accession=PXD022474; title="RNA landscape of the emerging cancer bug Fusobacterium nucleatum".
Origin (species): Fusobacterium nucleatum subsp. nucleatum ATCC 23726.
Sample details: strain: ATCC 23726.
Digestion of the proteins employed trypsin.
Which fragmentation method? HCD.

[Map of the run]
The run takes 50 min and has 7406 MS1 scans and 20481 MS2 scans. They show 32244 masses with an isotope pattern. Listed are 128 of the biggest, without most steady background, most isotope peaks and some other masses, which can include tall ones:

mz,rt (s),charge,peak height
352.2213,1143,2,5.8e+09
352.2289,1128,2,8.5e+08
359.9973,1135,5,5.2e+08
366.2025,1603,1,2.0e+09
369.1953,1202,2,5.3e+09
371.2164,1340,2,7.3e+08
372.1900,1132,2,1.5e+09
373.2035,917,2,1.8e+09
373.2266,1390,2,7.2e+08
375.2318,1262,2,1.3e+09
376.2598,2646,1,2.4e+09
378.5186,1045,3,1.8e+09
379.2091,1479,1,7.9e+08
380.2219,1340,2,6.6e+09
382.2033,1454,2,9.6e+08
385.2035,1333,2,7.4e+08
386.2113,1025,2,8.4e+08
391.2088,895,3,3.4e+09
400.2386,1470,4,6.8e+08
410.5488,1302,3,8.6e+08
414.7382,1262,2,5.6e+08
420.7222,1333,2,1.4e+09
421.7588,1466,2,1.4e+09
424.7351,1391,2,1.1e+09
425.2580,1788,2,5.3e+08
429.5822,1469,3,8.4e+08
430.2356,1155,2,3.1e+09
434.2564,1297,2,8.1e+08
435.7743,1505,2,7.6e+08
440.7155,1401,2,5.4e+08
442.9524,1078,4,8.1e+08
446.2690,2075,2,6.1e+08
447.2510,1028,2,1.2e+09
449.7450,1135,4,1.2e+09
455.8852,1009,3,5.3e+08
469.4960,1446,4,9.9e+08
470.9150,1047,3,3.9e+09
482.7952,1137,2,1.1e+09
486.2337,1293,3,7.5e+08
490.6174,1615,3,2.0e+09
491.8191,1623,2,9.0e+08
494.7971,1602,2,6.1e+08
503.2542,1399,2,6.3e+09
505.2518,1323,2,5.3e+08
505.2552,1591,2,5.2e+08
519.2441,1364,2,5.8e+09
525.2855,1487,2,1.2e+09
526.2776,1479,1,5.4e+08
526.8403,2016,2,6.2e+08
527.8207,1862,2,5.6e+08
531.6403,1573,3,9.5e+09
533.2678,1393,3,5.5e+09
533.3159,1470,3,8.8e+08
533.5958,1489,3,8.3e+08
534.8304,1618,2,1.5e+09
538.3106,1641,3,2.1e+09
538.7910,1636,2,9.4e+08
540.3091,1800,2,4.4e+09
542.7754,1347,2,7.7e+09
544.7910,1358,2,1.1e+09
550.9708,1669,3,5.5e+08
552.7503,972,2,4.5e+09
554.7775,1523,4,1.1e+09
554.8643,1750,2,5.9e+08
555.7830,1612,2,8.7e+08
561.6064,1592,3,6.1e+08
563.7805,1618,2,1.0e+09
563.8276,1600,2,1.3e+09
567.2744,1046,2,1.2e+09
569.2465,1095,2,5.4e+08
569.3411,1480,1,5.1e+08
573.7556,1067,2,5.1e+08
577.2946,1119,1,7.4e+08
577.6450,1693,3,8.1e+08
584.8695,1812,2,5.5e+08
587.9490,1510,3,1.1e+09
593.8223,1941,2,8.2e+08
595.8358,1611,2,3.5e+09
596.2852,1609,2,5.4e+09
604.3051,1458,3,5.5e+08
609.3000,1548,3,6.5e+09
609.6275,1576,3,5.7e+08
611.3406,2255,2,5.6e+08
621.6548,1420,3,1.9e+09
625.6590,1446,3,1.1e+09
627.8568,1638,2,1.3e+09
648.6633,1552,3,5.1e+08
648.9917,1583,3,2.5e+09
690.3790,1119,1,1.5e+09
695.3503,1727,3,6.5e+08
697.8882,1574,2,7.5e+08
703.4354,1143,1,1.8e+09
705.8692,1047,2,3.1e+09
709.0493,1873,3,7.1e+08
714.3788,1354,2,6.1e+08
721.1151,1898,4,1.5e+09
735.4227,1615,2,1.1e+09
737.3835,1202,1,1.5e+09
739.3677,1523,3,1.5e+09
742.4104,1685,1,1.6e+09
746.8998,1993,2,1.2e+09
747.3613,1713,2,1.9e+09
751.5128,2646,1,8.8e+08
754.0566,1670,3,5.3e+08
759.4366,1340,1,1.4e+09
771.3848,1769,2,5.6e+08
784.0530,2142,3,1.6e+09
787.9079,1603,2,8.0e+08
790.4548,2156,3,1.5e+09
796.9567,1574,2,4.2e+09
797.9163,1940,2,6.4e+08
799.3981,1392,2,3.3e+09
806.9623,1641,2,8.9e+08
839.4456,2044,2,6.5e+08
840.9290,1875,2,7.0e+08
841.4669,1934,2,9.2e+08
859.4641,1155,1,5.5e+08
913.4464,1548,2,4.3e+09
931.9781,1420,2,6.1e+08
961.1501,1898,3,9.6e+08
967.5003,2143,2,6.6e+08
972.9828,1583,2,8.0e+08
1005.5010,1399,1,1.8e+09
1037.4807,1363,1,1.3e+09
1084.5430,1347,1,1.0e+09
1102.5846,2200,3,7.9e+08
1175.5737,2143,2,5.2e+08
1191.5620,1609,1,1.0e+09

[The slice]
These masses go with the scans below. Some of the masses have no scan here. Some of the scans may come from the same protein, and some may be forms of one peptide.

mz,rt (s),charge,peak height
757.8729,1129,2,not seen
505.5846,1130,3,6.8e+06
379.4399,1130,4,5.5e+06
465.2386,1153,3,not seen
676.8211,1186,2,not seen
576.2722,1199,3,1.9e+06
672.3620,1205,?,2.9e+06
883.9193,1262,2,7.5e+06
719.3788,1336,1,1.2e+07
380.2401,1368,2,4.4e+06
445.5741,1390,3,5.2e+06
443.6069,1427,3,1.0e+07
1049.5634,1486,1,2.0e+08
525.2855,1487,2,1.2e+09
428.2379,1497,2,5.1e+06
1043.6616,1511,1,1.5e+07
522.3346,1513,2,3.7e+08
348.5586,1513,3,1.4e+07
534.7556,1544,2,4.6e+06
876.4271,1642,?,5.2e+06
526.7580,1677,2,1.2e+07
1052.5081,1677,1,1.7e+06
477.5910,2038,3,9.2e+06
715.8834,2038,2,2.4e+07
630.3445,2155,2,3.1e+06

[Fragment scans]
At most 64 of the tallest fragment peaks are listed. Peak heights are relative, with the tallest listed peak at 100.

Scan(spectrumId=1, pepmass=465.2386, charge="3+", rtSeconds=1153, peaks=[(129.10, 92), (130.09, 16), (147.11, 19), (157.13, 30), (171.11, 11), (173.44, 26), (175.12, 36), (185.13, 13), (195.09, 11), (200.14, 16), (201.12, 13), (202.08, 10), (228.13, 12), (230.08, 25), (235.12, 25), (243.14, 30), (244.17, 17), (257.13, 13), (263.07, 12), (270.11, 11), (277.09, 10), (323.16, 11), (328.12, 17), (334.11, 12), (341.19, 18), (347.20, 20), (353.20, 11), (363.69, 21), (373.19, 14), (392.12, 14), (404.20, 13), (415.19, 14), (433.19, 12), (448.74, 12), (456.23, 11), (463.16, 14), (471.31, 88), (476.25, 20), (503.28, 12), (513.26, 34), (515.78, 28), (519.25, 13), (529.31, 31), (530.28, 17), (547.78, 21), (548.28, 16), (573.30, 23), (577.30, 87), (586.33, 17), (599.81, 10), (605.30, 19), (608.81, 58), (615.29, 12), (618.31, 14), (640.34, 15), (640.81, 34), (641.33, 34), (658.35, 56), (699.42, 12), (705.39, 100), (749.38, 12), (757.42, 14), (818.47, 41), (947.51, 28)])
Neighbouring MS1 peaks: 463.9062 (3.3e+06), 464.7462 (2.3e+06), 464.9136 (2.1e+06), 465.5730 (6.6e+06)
Peptide: IADM(ox)EIKTETAR - 0.99
Source protein: Acyl-CoA dehydrogenase, C-terminal domain protein (acdA, D5REL3)
Peak labels:
157.13 → a2
175.12 → y1
185.13 → b2
334.11 → internal ADM(ox)
347.20 → y3
353.20 → y6^2
392.12 → internal DM(ox)E
476.25 → y4
515.78 → y9-64^2
547.78 → y9^2
573.30 → y10-64^2
577.30 → y5
605.30 → y10^2
608.81 → y11-64^2
640.81 → y11^2
705.39 → y6
818.47 → y7
947.51 → y8

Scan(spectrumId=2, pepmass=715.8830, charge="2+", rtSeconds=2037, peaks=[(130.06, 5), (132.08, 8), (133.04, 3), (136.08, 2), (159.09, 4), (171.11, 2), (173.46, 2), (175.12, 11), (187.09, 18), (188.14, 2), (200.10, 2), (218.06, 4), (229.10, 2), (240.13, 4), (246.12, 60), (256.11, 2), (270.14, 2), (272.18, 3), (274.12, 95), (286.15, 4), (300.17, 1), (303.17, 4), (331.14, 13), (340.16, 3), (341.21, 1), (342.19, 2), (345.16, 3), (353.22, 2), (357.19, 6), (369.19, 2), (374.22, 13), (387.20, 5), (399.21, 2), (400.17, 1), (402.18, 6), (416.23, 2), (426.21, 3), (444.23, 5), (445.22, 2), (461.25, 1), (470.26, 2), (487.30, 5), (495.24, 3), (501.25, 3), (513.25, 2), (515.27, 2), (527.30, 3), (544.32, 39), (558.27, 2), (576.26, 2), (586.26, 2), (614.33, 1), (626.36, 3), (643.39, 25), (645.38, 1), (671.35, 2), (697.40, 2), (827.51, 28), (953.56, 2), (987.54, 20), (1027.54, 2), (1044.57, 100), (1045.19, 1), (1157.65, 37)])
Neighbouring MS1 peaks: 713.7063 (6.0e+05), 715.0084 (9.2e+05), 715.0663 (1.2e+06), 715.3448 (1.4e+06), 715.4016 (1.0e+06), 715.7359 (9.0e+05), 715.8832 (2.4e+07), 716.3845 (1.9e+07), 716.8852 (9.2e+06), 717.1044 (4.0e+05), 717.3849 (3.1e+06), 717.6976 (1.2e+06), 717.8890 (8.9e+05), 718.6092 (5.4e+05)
Peptide: SWIGC(cam)IAVGIAQR - 0.99
Source protein: Acyl-CoA dehydrogenase, C-terminal domain protein (acdA, D5REL3)
Peak labels:
133.04 → immonium C(cam)
159.09 → immonium W
171.11 → internal IG
175.12 → y1
200.10 → internal AQ
218.06 → internal GC(cam)
246.12 → a2
256.11 → b2-18
272.18 → internal WI-28
274.12 → b2
286.15 → y2-17
300.17 → internal WI
331.14 → internal IGC(cam)
345.16 → internal C(cam)IA
357.19 → y3-17
369.19 → b3-18
374.22 → y3
387.20 → b3
402.18 → internal GC(cam)IA
416.23 → a4
426.21 → b4-18
444.23 → b4
487.30 → y4
527.30 → y5-17
544.32 → y5
626.36 → y6-17
643.39 → y6
697.40 → y7-17
827.51 → y8
987.54 → y9
1027.54 → y10-17
1044.57 → y10
1157.65 → y11

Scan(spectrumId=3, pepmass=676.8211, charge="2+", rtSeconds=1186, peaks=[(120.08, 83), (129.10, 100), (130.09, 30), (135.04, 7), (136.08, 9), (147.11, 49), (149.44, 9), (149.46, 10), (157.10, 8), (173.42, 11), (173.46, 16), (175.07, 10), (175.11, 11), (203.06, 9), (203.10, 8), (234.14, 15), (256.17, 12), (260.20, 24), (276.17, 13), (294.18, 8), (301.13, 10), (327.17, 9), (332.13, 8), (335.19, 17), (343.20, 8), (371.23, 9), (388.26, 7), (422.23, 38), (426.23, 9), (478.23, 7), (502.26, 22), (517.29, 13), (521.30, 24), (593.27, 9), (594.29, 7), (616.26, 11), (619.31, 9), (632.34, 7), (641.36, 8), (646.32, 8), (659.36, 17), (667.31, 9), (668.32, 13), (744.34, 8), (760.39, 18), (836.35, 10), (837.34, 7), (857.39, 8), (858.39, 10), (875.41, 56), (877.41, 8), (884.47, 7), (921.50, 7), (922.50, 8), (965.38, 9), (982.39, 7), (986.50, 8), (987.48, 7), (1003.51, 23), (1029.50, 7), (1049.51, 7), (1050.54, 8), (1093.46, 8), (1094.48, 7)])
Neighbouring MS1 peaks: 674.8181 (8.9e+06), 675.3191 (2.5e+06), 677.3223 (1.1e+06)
Peptide: DSFKDNEEQIK - 0.99
Source protein: N-acetyltransferase domain-containing protein (HMPREF0397_0176, D5RAE1)
Peak labels:
120.08 → immonium F
129.10 → y1-18
130.09 → y1-17
147.11 → y1
175.07 → a2
203.06 → b2
260.20 → y2
276.17 → internal FK
332.13 → b3-18
371.23 → y3-17
388.26 → y3
478.23 → b4
502.26 → y8^2
517.29 → y4
593.27 → b5
619.31 → y10^2
668.32 → parent-17^2
760.39 → y6
836.35 → b7
857.39 → y7-18
858.39 → y7-17
875.41 → y7
965.38 → b8
986.50 → y8-17
1003.51 → y8
1093.46 → b9

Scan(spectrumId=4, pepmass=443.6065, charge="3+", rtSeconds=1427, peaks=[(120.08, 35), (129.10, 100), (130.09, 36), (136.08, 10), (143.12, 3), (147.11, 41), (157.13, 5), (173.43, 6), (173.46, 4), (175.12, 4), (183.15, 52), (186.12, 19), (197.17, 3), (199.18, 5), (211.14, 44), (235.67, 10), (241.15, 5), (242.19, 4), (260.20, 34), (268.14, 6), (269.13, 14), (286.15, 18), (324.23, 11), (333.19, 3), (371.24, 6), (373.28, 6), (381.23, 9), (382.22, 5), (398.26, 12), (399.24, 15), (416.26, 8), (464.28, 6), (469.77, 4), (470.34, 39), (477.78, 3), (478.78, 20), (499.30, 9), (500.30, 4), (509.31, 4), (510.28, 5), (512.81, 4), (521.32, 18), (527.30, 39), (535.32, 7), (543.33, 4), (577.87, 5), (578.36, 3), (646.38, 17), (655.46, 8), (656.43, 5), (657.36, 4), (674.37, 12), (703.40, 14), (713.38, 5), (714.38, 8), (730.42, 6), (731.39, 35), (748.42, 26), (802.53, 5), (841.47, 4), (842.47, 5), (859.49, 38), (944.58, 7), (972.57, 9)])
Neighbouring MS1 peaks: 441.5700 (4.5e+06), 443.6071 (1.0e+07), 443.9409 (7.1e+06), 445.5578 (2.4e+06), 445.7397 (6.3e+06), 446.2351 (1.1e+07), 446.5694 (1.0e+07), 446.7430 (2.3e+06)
Peptide: ERIQFGKPIIK - 0.99
Source protein: Acyl-CoA dehydrogenase, C-terminal domain protein (acdA, D5REL3)
Peak labels:
120.08 → immonium F
129.10 → y1-18
130.09 → y1-17
147.11 → y1
183.15 → internal PI-28
186.12 → internal GK
211.14 → internal PI
235.67 → y4^2
242.19 → y2-18
260.20 → y2
268.14 → b2-18
269.13 → b2-17
286.15 → b2
324.23 → internal PII
371.24 → a3
373.28 → y3
381.23 → b3-18
398.26 → internal RIQ
399.24 → b3
469.77 → b8-18^2
470.34 → y4
478.78 → b8^2
499.30 → a4
510.28 → b4-17
527.30 → b4
535.32 → b9^2
646.38 → a5
655.46 → y6
674.37 → b5
703.40 → a6
713.38 → b6-18
714.38 → b6-17
731.39 → b6
802.53 → y7
841.47 → b7-18
842.47 → b7-17
859.49 → b7

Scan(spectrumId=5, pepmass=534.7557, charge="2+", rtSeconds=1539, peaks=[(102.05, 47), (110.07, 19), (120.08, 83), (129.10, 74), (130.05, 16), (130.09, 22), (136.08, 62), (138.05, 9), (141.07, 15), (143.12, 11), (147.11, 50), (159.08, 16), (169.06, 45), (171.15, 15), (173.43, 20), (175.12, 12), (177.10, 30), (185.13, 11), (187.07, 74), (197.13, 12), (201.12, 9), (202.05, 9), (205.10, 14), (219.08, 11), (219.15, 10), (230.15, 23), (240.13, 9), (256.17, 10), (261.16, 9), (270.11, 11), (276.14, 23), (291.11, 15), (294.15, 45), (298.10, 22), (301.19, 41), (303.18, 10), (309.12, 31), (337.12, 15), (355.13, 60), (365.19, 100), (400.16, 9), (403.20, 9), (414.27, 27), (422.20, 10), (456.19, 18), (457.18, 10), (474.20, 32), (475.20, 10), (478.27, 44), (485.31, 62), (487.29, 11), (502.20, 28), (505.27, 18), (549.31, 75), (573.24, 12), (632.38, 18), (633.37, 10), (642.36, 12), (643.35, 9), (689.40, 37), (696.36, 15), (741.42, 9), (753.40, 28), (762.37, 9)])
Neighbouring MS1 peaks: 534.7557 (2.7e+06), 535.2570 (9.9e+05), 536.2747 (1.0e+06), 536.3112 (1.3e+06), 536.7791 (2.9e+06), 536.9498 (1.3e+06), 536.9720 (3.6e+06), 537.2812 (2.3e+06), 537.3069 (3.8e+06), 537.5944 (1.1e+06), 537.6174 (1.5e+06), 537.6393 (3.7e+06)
Peptide: EGEGFAIAM(ox)K - 0.99
Source protein: Acyl-CoA dehydrogenase, C-terminal domain protein (acdA, D5REL3)
Peak labels:
102.05 → a1
120.08 → immonium F
129.10 → y1-18
130.09 → y1-17
147.11 → y1
159.08 → a2
169.06 → b2-18
177.10 → internal GF-28
185.13 → internal AI
187.07 → b2
205.10 → internal GF
219.08 → internal AM(ox)
230.15 → y2-64
256.17 → internal AIA
276.14 → y2-18
294.15 → y2
298.10 → b3-18
301.19 → y3-64
355.13 → b4-18
365.19 → y3
403.20 → internal AIAM(ox)
414.27 → y4-64
478.27 → y4
485.31 → y5-64
502.20 → b5-18
549.31 → y5
632.38 → y6-64
689.40 → y7-64
753.40 → y7

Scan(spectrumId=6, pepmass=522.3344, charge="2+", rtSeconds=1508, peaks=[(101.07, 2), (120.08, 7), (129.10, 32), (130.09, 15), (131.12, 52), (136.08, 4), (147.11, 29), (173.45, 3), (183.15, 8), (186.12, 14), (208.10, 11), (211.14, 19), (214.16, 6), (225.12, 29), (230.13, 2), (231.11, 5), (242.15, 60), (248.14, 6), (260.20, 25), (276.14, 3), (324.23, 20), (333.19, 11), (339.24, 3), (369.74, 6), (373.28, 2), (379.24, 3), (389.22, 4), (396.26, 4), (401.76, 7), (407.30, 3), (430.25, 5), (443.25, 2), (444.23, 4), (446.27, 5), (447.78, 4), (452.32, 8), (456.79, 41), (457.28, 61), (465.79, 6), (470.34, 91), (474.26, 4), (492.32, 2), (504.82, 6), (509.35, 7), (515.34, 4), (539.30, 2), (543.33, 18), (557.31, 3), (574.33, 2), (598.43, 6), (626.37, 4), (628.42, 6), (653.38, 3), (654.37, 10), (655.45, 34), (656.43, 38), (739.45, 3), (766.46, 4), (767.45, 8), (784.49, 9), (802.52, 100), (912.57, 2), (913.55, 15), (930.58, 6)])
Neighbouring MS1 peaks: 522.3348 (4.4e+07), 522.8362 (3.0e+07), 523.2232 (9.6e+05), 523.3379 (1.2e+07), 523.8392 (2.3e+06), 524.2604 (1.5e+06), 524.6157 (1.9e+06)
Compared with scan 4, this peptide measures about 285.14 Da lighter. The peaks in common include that scan's y1, y2, y3, y4, y6 and y7. Shifted by that mass: that scan's b4 to 242.15 (b2 here), b5 to 389.22 (b3 here).
Peptide: IQFGKPIIK - 0.99
Source protein: Acyl-CoA dehydrogenase, C-terminal domain protein (acdA, D5REL3)
Peak labels:
101.07 → immonium Q
120.08 → immonium F
129.10 → y1-18
130.09 → y1-17
147.11 → y1
183.15 → internal PI-28
186.12 → internal GK
211.14 → internal PI
214.16 → a2
225.12 → b2-17
242.15 → b2
248.14 → internal QF-28
260.20 → y2
276.14 → internal QF
324.23 → internal PII
333.19 → internal FGK
339.24 → internal KPI
373.28 → y3
389.22 → b3
396.26 → internal GKPI
401.76 → y7^2
430.25 → internal FGKP
452.32 → y4-18
457.28 → y8-17^2
465.79 → y8^2
470.34 → y4
557.31 → b5-17
574.33 → b5
598.43 → y5
653.38 → b6-18
654.37 → b6-17
655.45 → y6
766.46 → b7-18
767.45 → b7-17
802.52 → y7
913.55 → y8-17
930.58 → y8

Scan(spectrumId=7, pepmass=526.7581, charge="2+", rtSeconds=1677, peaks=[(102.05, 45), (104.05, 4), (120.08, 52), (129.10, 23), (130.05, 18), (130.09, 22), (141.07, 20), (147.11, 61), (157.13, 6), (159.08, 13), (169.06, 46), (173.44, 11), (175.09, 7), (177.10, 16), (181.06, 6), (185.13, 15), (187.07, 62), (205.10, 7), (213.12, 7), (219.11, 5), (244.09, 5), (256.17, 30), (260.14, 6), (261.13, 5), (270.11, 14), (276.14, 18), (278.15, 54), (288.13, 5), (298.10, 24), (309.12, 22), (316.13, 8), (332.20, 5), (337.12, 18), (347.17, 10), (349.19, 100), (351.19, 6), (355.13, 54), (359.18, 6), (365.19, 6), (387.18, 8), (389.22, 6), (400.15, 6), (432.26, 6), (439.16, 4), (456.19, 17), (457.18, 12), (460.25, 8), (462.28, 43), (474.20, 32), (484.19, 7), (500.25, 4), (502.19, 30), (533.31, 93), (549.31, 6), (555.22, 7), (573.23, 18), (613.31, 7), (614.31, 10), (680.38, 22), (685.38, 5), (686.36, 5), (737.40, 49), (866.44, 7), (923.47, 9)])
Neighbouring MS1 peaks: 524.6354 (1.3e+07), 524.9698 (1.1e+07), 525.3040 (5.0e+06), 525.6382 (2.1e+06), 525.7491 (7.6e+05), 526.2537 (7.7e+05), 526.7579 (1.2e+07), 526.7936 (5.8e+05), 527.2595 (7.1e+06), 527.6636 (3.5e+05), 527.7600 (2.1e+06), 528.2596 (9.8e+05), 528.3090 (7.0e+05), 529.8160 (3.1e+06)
Compared with scan 5, this peptide measures about 16.00 Da lighter. Shared peaks include that scan's b2 and y1. Shifted by that mass: that scan's y2 to 278.15, y3 to 349.19, y4 to 462.28, y5 to 533.31, y7 to 737.40.
Peptide: EGEGFAIAMK - 0.99
Source protein: Acyl-CoA dehydrogenase, C-terminal domain protein (acdA, D5REL3)
Peak labels:
102.05 → a1
104.05 → immonium M
120.08 → immonium F
129.10 → y1-18
130.09 → y1-17
147.11 → y1
157.13 → internal AI-28
159.08 → a2
169.06 → b2-18
177.10 → internal GF-28
185.13 → internal AI
187.07 → b2
205.10 → internal GF
219.11 → internal FA
244.09 → internal GEG
256.17 → internal AIA
260.14 → y2-18
261.13 → y2-17
276.14 → internal GFA
278.15 → y2
298.10 → b3-18
332.20 → internal FAI
349.19 → y3
355.13 → b4-18
389.22 → internal GFAI
462.28 → y4
502.19 → b5-18
533.31 → y5
573.23 → b6-18
680.38 → y6
737.40 → y7
866.44 → y8
923.47 → y9

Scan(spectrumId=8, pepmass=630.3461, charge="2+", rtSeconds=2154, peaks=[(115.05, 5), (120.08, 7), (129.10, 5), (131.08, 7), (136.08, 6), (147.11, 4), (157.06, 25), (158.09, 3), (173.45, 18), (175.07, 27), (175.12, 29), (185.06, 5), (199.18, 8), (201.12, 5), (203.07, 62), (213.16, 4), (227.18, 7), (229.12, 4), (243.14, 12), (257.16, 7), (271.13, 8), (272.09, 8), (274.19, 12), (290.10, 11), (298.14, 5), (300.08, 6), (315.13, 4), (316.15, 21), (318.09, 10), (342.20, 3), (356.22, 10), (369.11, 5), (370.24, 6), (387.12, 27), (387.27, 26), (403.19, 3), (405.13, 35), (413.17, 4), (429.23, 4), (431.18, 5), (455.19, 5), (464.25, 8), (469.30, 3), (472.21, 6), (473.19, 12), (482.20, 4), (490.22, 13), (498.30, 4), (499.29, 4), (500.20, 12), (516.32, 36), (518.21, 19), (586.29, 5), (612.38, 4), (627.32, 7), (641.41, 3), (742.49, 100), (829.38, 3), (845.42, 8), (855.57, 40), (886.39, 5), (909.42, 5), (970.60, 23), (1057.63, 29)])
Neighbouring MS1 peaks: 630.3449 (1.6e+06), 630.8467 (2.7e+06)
Peptide: SDSDLILELVR - 0.99
Source protein: Coenzyme A biosynthesis bifunctional protein CoaBC (coaBC, D5RBN0)
Peak labels:
158.09 → y1-17
175.07 → a2
175.12 → y1
185.06 → b2-18
199.18 → internal LI-28
201.12 → internal DL-28
203.07 → b2
213.16 → internal LV
227.18 → internal LI
229.12 → internal DL
243.14 → internal LE
257.16 → y2-17
272.09 → b3-18
274.19 → y2
290.10 → b3
298.14 → internal SDL-18
300.08 → internal DSD-18
316.15 → internal SDL
318.09 → internal DSD
342.20 → internal DLI
356.22 → internal ILE
370.24 → y3-17
387.12 → b4-18
387.27 → y3
405.13 → b4
431.18 → internal DSDL
469.30 → internal LILE
490.22 → a5
499.29 → y4-17
500.20 → b5-18
516.32 → y4
518.21 → b5
612.38 → y5-17
742.49 → y6
855.57 → y7
970.60 → y8
1057.63 → y9

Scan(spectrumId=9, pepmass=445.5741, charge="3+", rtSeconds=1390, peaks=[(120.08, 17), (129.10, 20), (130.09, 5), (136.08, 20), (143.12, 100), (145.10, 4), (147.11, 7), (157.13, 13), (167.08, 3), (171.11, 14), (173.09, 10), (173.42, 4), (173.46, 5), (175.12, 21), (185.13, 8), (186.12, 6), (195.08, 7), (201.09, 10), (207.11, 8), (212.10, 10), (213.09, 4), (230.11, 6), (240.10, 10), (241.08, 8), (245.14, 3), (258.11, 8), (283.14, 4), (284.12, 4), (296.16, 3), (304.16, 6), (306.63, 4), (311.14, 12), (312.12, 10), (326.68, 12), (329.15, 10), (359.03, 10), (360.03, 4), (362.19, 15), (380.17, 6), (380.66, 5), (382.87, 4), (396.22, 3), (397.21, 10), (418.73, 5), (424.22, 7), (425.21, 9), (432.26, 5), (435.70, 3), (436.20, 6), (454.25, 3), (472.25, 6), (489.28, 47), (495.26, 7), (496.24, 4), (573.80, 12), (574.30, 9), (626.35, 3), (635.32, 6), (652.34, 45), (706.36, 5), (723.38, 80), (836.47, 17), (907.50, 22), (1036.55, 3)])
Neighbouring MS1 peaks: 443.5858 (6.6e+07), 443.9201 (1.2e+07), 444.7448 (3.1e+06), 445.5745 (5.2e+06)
Peptide: GIQEAIAYGKER - 0.99
Source protein: Acyl-CoA dehydrogenase, C-terminal domain protein (acdA, D5REL3)
Peak labels:
136.08 → immonium Y
143.12 → a2
157.13 → internal AI-28
171.11 → b2
173.09 → internal EA-28
175.12 → y1
185.13 → internal AI
186.12 → internal GK
201.09 → internal EA
230.11 → internal QE-28
240.10 → internal QE-18
245.14 → y4^2
258.11 → internal QE
304.16 → y2
311.14 → internal QEA-18
326.68 → y5^2
329.15 → internal QEA
362.19 → y6^2
418.73 → y7^2
432.26 → y3
454.25 → y8^2
472.25 → y4-17
489.28 → y4
573.80 → y10-18^2
574.30 → y10-17^2
635.32 → y5-17
652.34 → y5
706.36 → y6-17
723.38 → y6
836.47 → y7
907.50 → y8
1036.55 → y9

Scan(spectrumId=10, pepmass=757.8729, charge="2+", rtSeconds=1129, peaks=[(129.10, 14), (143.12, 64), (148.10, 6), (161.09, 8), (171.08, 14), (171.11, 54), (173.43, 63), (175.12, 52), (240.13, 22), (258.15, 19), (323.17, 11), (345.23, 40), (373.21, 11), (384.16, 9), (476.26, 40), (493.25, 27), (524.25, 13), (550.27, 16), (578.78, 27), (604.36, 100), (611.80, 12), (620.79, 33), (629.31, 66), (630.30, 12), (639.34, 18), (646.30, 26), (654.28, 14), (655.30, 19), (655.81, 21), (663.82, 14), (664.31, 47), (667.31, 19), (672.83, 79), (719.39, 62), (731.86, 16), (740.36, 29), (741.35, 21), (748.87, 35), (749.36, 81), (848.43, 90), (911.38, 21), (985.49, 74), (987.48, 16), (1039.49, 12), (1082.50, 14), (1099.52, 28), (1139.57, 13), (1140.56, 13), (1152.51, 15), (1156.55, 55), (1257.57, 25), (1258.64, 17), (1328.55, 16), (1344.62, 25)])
Peptide: GLSTGNHEDKMGIR - 0.99
Source protein: Acyl-CoA dehydrogenase, C-terminal domain protein (acdA, D5REL3)
Peak labels:
143.12 → a2
171.11 → b2
175.12 → y1
240.13 → b3-18
258.15 → b3
345.23 → y3
476.26 → y4
493.25 → y8^2
550.27 → y9^2
578.78 → y10^2
604.36 → y5
620.79 → y11-17^2
629.31 → y11^2
663.82 → y12-18^2
664.31 → y12-17^2
667.31 → b7
672.83 → y12^2
719.39 → y6
748.87 → parent-18^2
749.36 → parent-17^2
848.43 → y7
911.38 → b9
985.49 → y8
1039.49 → b10
1082.50 → y9-17
1099.52 → y9
1152.51 → b11-18
1156.55 → y10
1344.62 → y12

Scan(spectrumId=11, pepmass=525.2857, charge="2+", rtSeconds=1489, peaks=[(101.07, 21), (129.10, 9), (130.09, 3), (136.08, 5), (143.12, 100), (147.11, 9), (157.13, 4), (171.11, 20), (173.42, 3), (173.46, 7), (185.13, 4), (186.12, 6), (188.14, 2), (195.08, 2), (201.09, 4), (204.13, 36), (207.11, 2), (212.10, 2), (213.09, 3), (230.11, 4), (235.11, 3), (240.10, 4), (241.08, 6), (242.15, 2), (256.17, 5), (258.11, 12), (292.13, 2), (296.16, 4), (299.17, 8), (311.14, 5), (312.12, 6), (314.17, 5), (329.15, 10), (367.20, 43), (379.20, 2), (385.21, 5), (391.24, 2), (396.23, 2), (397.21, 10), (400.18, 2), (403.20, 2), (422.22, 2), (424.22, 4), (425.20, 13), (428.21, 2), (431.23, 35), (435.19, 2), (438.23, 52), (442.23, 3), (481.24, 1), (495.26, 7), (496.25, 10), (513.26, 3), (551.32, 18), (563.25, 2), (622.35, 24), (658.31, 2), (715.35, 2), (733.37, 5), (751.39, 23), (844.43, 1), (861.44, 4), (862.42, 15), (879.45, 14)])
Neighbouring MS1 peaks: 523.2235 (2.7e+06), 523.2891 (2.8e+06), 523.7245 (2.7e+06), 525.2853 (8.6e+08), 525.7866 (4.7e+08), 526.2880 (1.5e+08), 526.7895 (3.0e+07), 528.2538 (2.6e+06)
Compared with scan 9, the neutral mass is about 285.14 Da lighter. Shared peaks include that scan's b2. Shifted by that mass: scan 9's y3 to 147.11 (y1 here), y4 to 204.13 (y2 here), y5 to 367.20 (y3 here), y6 to 438.23 (y4 here), y7 to 551.32 (y5 here).
Peptide: GIQEAIAYGK - 0.99
Source protein: Acyl-CoA dehydrogenase, C-terminal domain protein (acdA, D5REL3)
Peak labels:
101.07 → immonium Q
129.10 → y1-18
130.09 → y1-17
136.08 → immonium Y
143.12 → a2
147.11 → y1
157.13 → internal AI-28
171.11 → b2
185.13 → internal AI
186.12 → y2-18
201.09 → internal EA
204.13 → y2
207.11 → internal AY-28
230.11 → internal QE-28
235.11 → internal AY
240.10 → internal QE-18
242.15 → internal IQ
256.17 → internal AIA
258.11 → internal QE
292.13 → internal AYG
296.16 → internal EAI-18
299.17 → b3
311.14 → internal QEA-18
314.17 → internal EAI
329.15 → internal QEA
367.20 → y3
385.21 → internal EAIA
428.21 → b4
431.23 → y8-18^2
438.23 → y4
442.23 → internal IQEA
481.24 → b5-18
551.32 → y5
622.35 → y6
751.39 → y7
861.44 → y8-18
862.42 → y8-17
879.45 → y8

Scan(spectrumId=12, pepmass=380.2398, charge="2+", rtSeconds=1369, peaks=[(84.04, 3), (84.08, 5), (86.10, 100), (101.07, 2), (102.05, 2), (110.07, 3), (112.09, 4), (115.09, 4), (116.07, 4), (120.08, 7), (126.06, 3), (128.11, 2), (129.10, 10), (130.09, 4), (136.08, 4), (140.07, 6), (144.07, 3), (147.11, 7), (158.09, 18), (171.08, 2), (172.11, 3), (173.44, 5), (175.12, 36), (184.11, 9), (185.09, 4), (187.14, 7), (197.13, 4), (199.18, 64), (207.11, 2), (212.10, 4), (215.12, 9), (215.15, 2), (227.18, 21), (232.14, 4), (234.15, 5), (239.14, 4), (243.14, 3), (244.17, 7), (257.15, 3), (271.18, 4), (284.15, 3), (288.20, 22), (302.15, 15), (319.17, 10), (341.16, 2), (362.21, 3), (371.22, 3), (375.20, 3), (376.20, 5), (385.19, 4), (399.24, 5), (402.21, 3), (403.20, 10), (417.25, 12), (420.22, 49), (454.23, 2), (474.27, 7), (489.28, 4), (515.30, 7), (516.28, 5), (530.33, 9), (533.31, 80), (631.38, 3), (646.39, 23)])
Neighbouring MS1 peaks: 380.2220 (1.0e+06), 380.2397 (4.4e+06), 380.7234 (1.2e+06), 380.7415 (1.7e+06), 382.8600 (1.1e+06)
Peptide: ILITSGR - 0.85 or LLITSGR - 0.15
The sequence fits with Ile and with Leu.
Source protein: Coenzyme A biosynthesis bifunctional protein CoaBC (coaBC, D5RBN0)
Peak labels, assuming the first:
86.10 → immonium L/I
112.09 → immonium R-17
158.09 → y1-17
175.12 → y1
199.18 → a2
215.12 → y2-17
227.18 → b2
232.14 → y2
302.15 → y3-17
319.17 → y3
402.21 → y4-18
403.20 → y4-17
420.22 → y4
515.30 → y5-18
516.28 → y5-17
533.31 → y5
646.39 → y6

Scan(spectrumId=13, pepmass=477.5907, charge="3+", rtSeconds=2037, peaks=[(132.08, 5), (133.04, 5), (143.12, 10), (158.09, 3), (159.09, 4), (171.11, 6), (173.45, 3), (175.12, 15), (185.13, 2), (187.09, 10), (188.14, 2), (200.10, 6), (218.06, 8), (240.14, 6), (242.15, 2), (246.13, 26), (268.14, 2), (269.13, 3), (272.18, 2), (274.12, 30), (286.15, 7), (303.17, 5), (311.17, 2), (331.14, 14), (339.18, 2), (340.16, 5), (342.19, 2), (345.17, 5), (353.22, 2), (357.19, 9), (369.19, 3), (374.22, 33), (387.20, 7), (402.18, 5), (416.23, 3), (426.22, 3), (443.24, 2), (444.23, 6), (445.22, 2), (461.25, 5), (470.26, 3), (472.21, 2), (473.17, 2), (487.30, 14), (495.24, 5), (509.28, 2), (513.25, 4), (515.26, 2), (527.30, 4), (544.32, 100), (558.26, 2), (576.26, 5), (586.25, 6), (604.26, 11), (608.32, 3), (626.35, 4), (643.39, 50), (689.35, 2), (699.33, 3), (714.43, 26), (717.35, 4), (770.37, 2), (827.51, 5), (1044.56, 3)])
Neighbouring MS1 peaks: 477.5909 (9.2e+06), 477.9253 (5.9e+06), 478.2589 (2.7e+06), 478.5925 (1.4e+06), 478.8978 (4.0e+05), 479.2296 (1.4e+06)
The same neutral mass as scan 2, in a different charge state and at about the same time. Shared peaks include scan 2's b4, y1, y3, y4, y5, y6, y8 and y10.
Peptide: SWIGC(cam)IAVGIAQR - 0.99
Source protein: Acyl-CoA dehydrogenase, C-terminal domain protein (acdA, D5REL3)
Peak labels:
133.04 → immonium C(cam)
143.12 → internal IG-28
158.09 → y1-17
159.09 → immonium W
171.11 → internal IG
175.12 → y1
185.13 → internal IA
200.10 → internal AQ
218.06 → internal GC(cam)
242.15 → internal GIA
246.13 → a2
274.12 → b2
286.15 → y2-17
331.14 → internal IGC(cam)
357.19 → y3-17
369.19 → b3-18
374.22 → y3
387.20 → b3
402.18 → internal GC(cam)IA
416.23 → a4
426.22 → b4-18
444.23 → b4
487.30 → y4
527.30 → y5-17
544.32 → y5
576.26 → a5
586.25 → b5-18
604.26 → b5
643.39 → y6
689.35 → a6
699.33 → b6-18
714.43 → y7
717.35 → b6
770.37 → b7-18
827.51 → y8
1044.56 → y10

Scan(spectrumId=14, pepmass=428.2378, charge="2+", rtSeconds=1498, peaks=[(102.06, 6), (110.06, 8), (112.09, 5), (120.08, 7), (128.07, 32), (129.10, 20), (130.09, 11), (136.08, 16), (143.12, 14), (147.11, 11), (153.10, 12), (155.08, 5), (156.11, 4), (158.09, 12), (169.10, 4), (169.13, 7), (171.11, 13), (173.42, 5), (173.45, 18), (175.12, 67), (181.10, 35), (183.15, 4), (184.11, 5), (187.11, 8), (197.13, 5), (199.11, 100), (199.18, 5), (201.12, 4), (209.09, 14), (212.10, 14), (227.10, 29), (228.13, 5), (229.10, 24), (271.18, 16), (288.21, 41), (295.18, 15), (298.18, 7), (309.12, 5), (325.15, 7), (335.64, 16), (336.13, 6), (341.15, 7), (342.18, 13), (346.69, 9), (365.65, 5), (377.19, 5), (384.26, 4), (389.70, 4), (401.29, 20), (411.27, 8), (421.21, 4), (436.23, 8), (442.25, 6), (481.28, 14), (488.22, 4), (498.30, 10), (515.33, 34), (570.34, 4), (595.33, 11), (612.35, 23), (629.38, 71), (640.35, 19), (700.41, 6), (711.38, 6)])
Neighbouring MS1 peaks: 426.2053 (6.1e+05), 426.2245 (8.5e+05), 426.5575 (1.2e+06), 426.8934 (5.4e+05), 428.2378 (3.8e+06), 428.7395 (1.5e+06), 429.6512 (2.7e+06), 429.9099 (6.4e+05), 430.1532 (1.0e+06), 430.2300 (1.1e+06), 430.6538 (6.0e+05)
Peptide: (pyro)-QASANLIR - 0.75 or something else - 0.25
Source protein: YoaK family protein (PSR69_00215, A0AAX3MBG9), if the peptide is right
Peak labels:
112.09 → immonium R-17
155.08 → a2
158.09 → y1-17
175.12 → y1
271.18 → y2-17
288.21 → y2
341.15 → b4
384.26 → y3-17
401.29 → y3
498.30 → y4-17
515.33 → y4

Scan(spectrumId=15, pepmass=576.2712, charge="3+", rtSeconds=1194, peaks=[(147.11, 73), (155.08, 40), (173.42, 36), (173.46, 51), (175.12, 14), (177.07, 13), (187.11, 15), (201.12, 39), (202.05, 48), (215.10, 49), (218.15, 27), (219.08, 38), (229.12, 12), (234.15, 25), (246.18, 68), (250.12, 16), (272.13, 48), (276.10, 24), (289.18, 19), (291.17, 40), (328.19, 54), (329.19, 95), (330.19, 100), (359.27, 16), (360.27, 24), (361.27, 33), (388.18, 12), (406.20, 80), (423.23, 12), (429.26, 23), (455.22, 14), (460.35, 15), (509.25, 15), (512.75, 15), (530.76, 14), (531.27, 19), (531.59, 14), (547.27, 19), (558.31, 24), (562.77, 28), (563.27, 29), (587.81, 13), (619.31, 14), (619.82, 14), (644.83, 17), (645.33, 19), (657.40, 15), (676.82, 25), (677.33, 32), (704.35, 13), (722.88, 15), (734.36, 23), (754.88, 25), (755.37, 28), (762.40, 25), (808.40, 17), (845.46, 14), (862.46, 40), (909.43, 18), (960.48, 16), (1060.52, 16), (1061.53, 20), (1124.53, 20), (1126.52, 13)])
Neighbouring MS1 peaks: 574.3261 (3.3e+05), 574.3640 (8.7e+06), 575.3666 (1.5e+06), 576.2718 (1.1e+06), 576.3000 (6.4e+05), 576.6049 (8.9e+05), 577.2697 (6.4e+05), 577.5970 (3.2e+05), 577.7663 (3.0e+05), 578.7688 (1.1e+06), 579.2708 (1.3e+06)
Peptide: AM(ox)GVDITNM(ox)SKEEAAK - 0.99
Source protein: Lactaldehyde reductase domain protein (dhaT, D5RDY5)
Peak labels:
147.11 → y1
155.08 → b2-64
201.12 → y2-17
218.15 → y2
219.08 → b2
272.13 → internal GVD
276.10 → b3
289.18 → y3
328.19 → internal VDI
423.23 → y8-64^2
455.22 → y8^2
547.27 → y5
562.77 → y10^2
619.31 → y11^2
644.83 → y12-64^2
645.33 → y12-64^2 iso1
676.82 → y12^2
677.33 → y12^2 iso1
754.88 → y14^2
755.37 → y14^2 iso1
762.40 → y7
909.43 → y8
1124.53 → y10

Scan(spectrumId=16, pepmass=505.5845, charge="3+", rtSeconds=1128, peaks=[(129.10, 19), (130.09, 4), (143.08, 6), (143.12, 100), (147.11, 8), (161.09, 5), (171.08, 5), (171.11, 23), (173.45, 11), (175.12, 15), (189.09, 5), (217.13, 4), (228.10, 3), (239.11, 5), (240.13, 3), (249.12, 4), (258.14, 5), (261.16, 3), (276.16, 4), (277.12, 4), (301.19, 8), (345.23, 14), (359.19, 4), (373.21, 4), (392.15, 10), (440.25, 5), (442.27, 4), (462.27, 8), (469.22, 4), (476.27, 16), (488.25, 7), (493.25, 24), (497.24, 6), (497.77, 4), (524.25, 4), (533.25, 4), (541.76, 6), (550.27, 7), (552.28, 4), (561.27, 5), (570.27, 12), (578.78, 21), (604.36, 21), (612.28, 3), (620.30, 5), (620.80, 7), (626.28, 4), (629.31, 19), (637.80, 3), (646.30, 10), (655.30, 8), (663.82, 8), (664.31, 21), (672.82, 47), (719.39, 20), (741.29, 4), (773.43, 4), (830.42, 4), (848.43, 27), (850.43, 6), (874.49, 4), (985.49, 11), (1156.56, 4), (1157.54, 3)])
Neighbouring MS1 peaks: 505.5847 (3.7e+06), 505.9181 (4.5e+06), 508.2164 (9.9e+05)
The same neutral mass as scan 10, in a different charge state and at about the same time. Shared peaks include that scan's y7, y8, y8^2, y9^2, y10, y10^2, y11^2 and y12^2.
Peptide: GLSTGNHEDKMGIR - 0.99
Source protein: Acyl-CoA dehydrogenase, C-terminal domain protein (acdA, D5REL3)
Peak labels:
143.12 → a2
161.09 → internal ST-28
171.08 → internal ST-18
171.11 → b2
175.12 → y1
189.09 → internal ST
240.13 → b3-18
258.14 → b3
345.23 → y3
476.27 → y4
493.25 → y8^2
541.76 → y9-17^2
550.27 → y9^2
570.27 → y10-17^2
578.78 → y10^2
604.36 → y5
620.30 → y11-18^2
620.80 → y11-17^2
629.31 → y11^2
663.82 → y12-18^2
664.31 → y12-17^2
672.82 → y12^2
719.39 → y6
830.42 → y7-18
848.43 → y7
985.49 → y8
1156.56 → y10

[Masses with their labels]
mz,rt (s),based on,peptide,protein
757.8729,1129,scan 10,GLSTGNHEDKMGIR,acdA
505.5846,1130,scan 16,GLSTGNHEDKMGIR,acdA
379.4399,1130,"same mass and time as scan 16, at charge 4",GLSTGNHEDKMGIR,acdA
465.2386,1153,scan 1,IADM(ox)EIKTETAR,acdA
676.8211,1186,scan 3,DSFKDNEEQIK,N-acetyltransferase domain-containing protein (D5RAE1)
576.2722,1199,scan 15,AM(ox)GVDITNM(ox)SKEEAAK,dhaT
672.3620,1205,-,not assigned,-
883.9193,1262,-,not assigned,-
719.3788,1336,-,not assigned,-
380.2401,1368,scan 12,ILITSGR,coaBC
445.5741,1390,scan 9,GIQEAIAYGKER,acdA
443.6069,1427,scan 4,ERIQFGKPIIK,acdA
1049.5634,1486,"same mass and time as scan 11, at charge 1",GIQEAIAYGK,acdA
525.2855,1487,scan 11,GIQEAIAYGK,acdA
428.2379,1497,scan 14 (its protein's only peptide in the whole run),(pyro)-QASANLIR (uncertain),"YoaK family protein (A0AAX3MBG9), if the peptide is right (rests on one peptide)"
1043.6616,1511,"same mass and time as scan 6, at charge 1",IQFGKPIIK,acdA
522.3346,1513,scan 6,IQFGKPIIK,acdA
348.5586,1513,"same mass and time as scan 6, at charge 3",IQFGKPIIK,acdA
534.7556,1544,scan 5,EGEGFAIAM(ox)K,acdA
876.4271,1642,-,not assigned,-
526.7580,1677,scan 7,EGEGFAIAMK,acdA
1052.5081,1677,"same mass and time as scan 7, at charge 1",EGEGFAIAMK,acdA
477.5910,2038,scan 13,SWIGC(cam)IAVGIAQR,acdA
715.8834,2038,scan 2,SWIGC(cam)IAVGIAQR,acdA
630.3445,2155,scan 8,SDSDLILELVR,coaBC

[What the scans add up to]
- Scans 1, 2, 4, 5, 6, 7, 9, 10, 11, 13 and 16: 8 peptides of Acyl-CoA dehydrogenase, C-terminal domain protein (acdA, D5REL3). These scans cover residues 190-203, 226-235, 242-275 and 283-294 of its 378 residues.
- Scans 8 and 12: 2 peptides of Coenzyme A biosynthesis bifunctional protein CoaBC (coaBC, D5RBN0). These scans cover residues 195-201 and 298-308 of its 404 residues.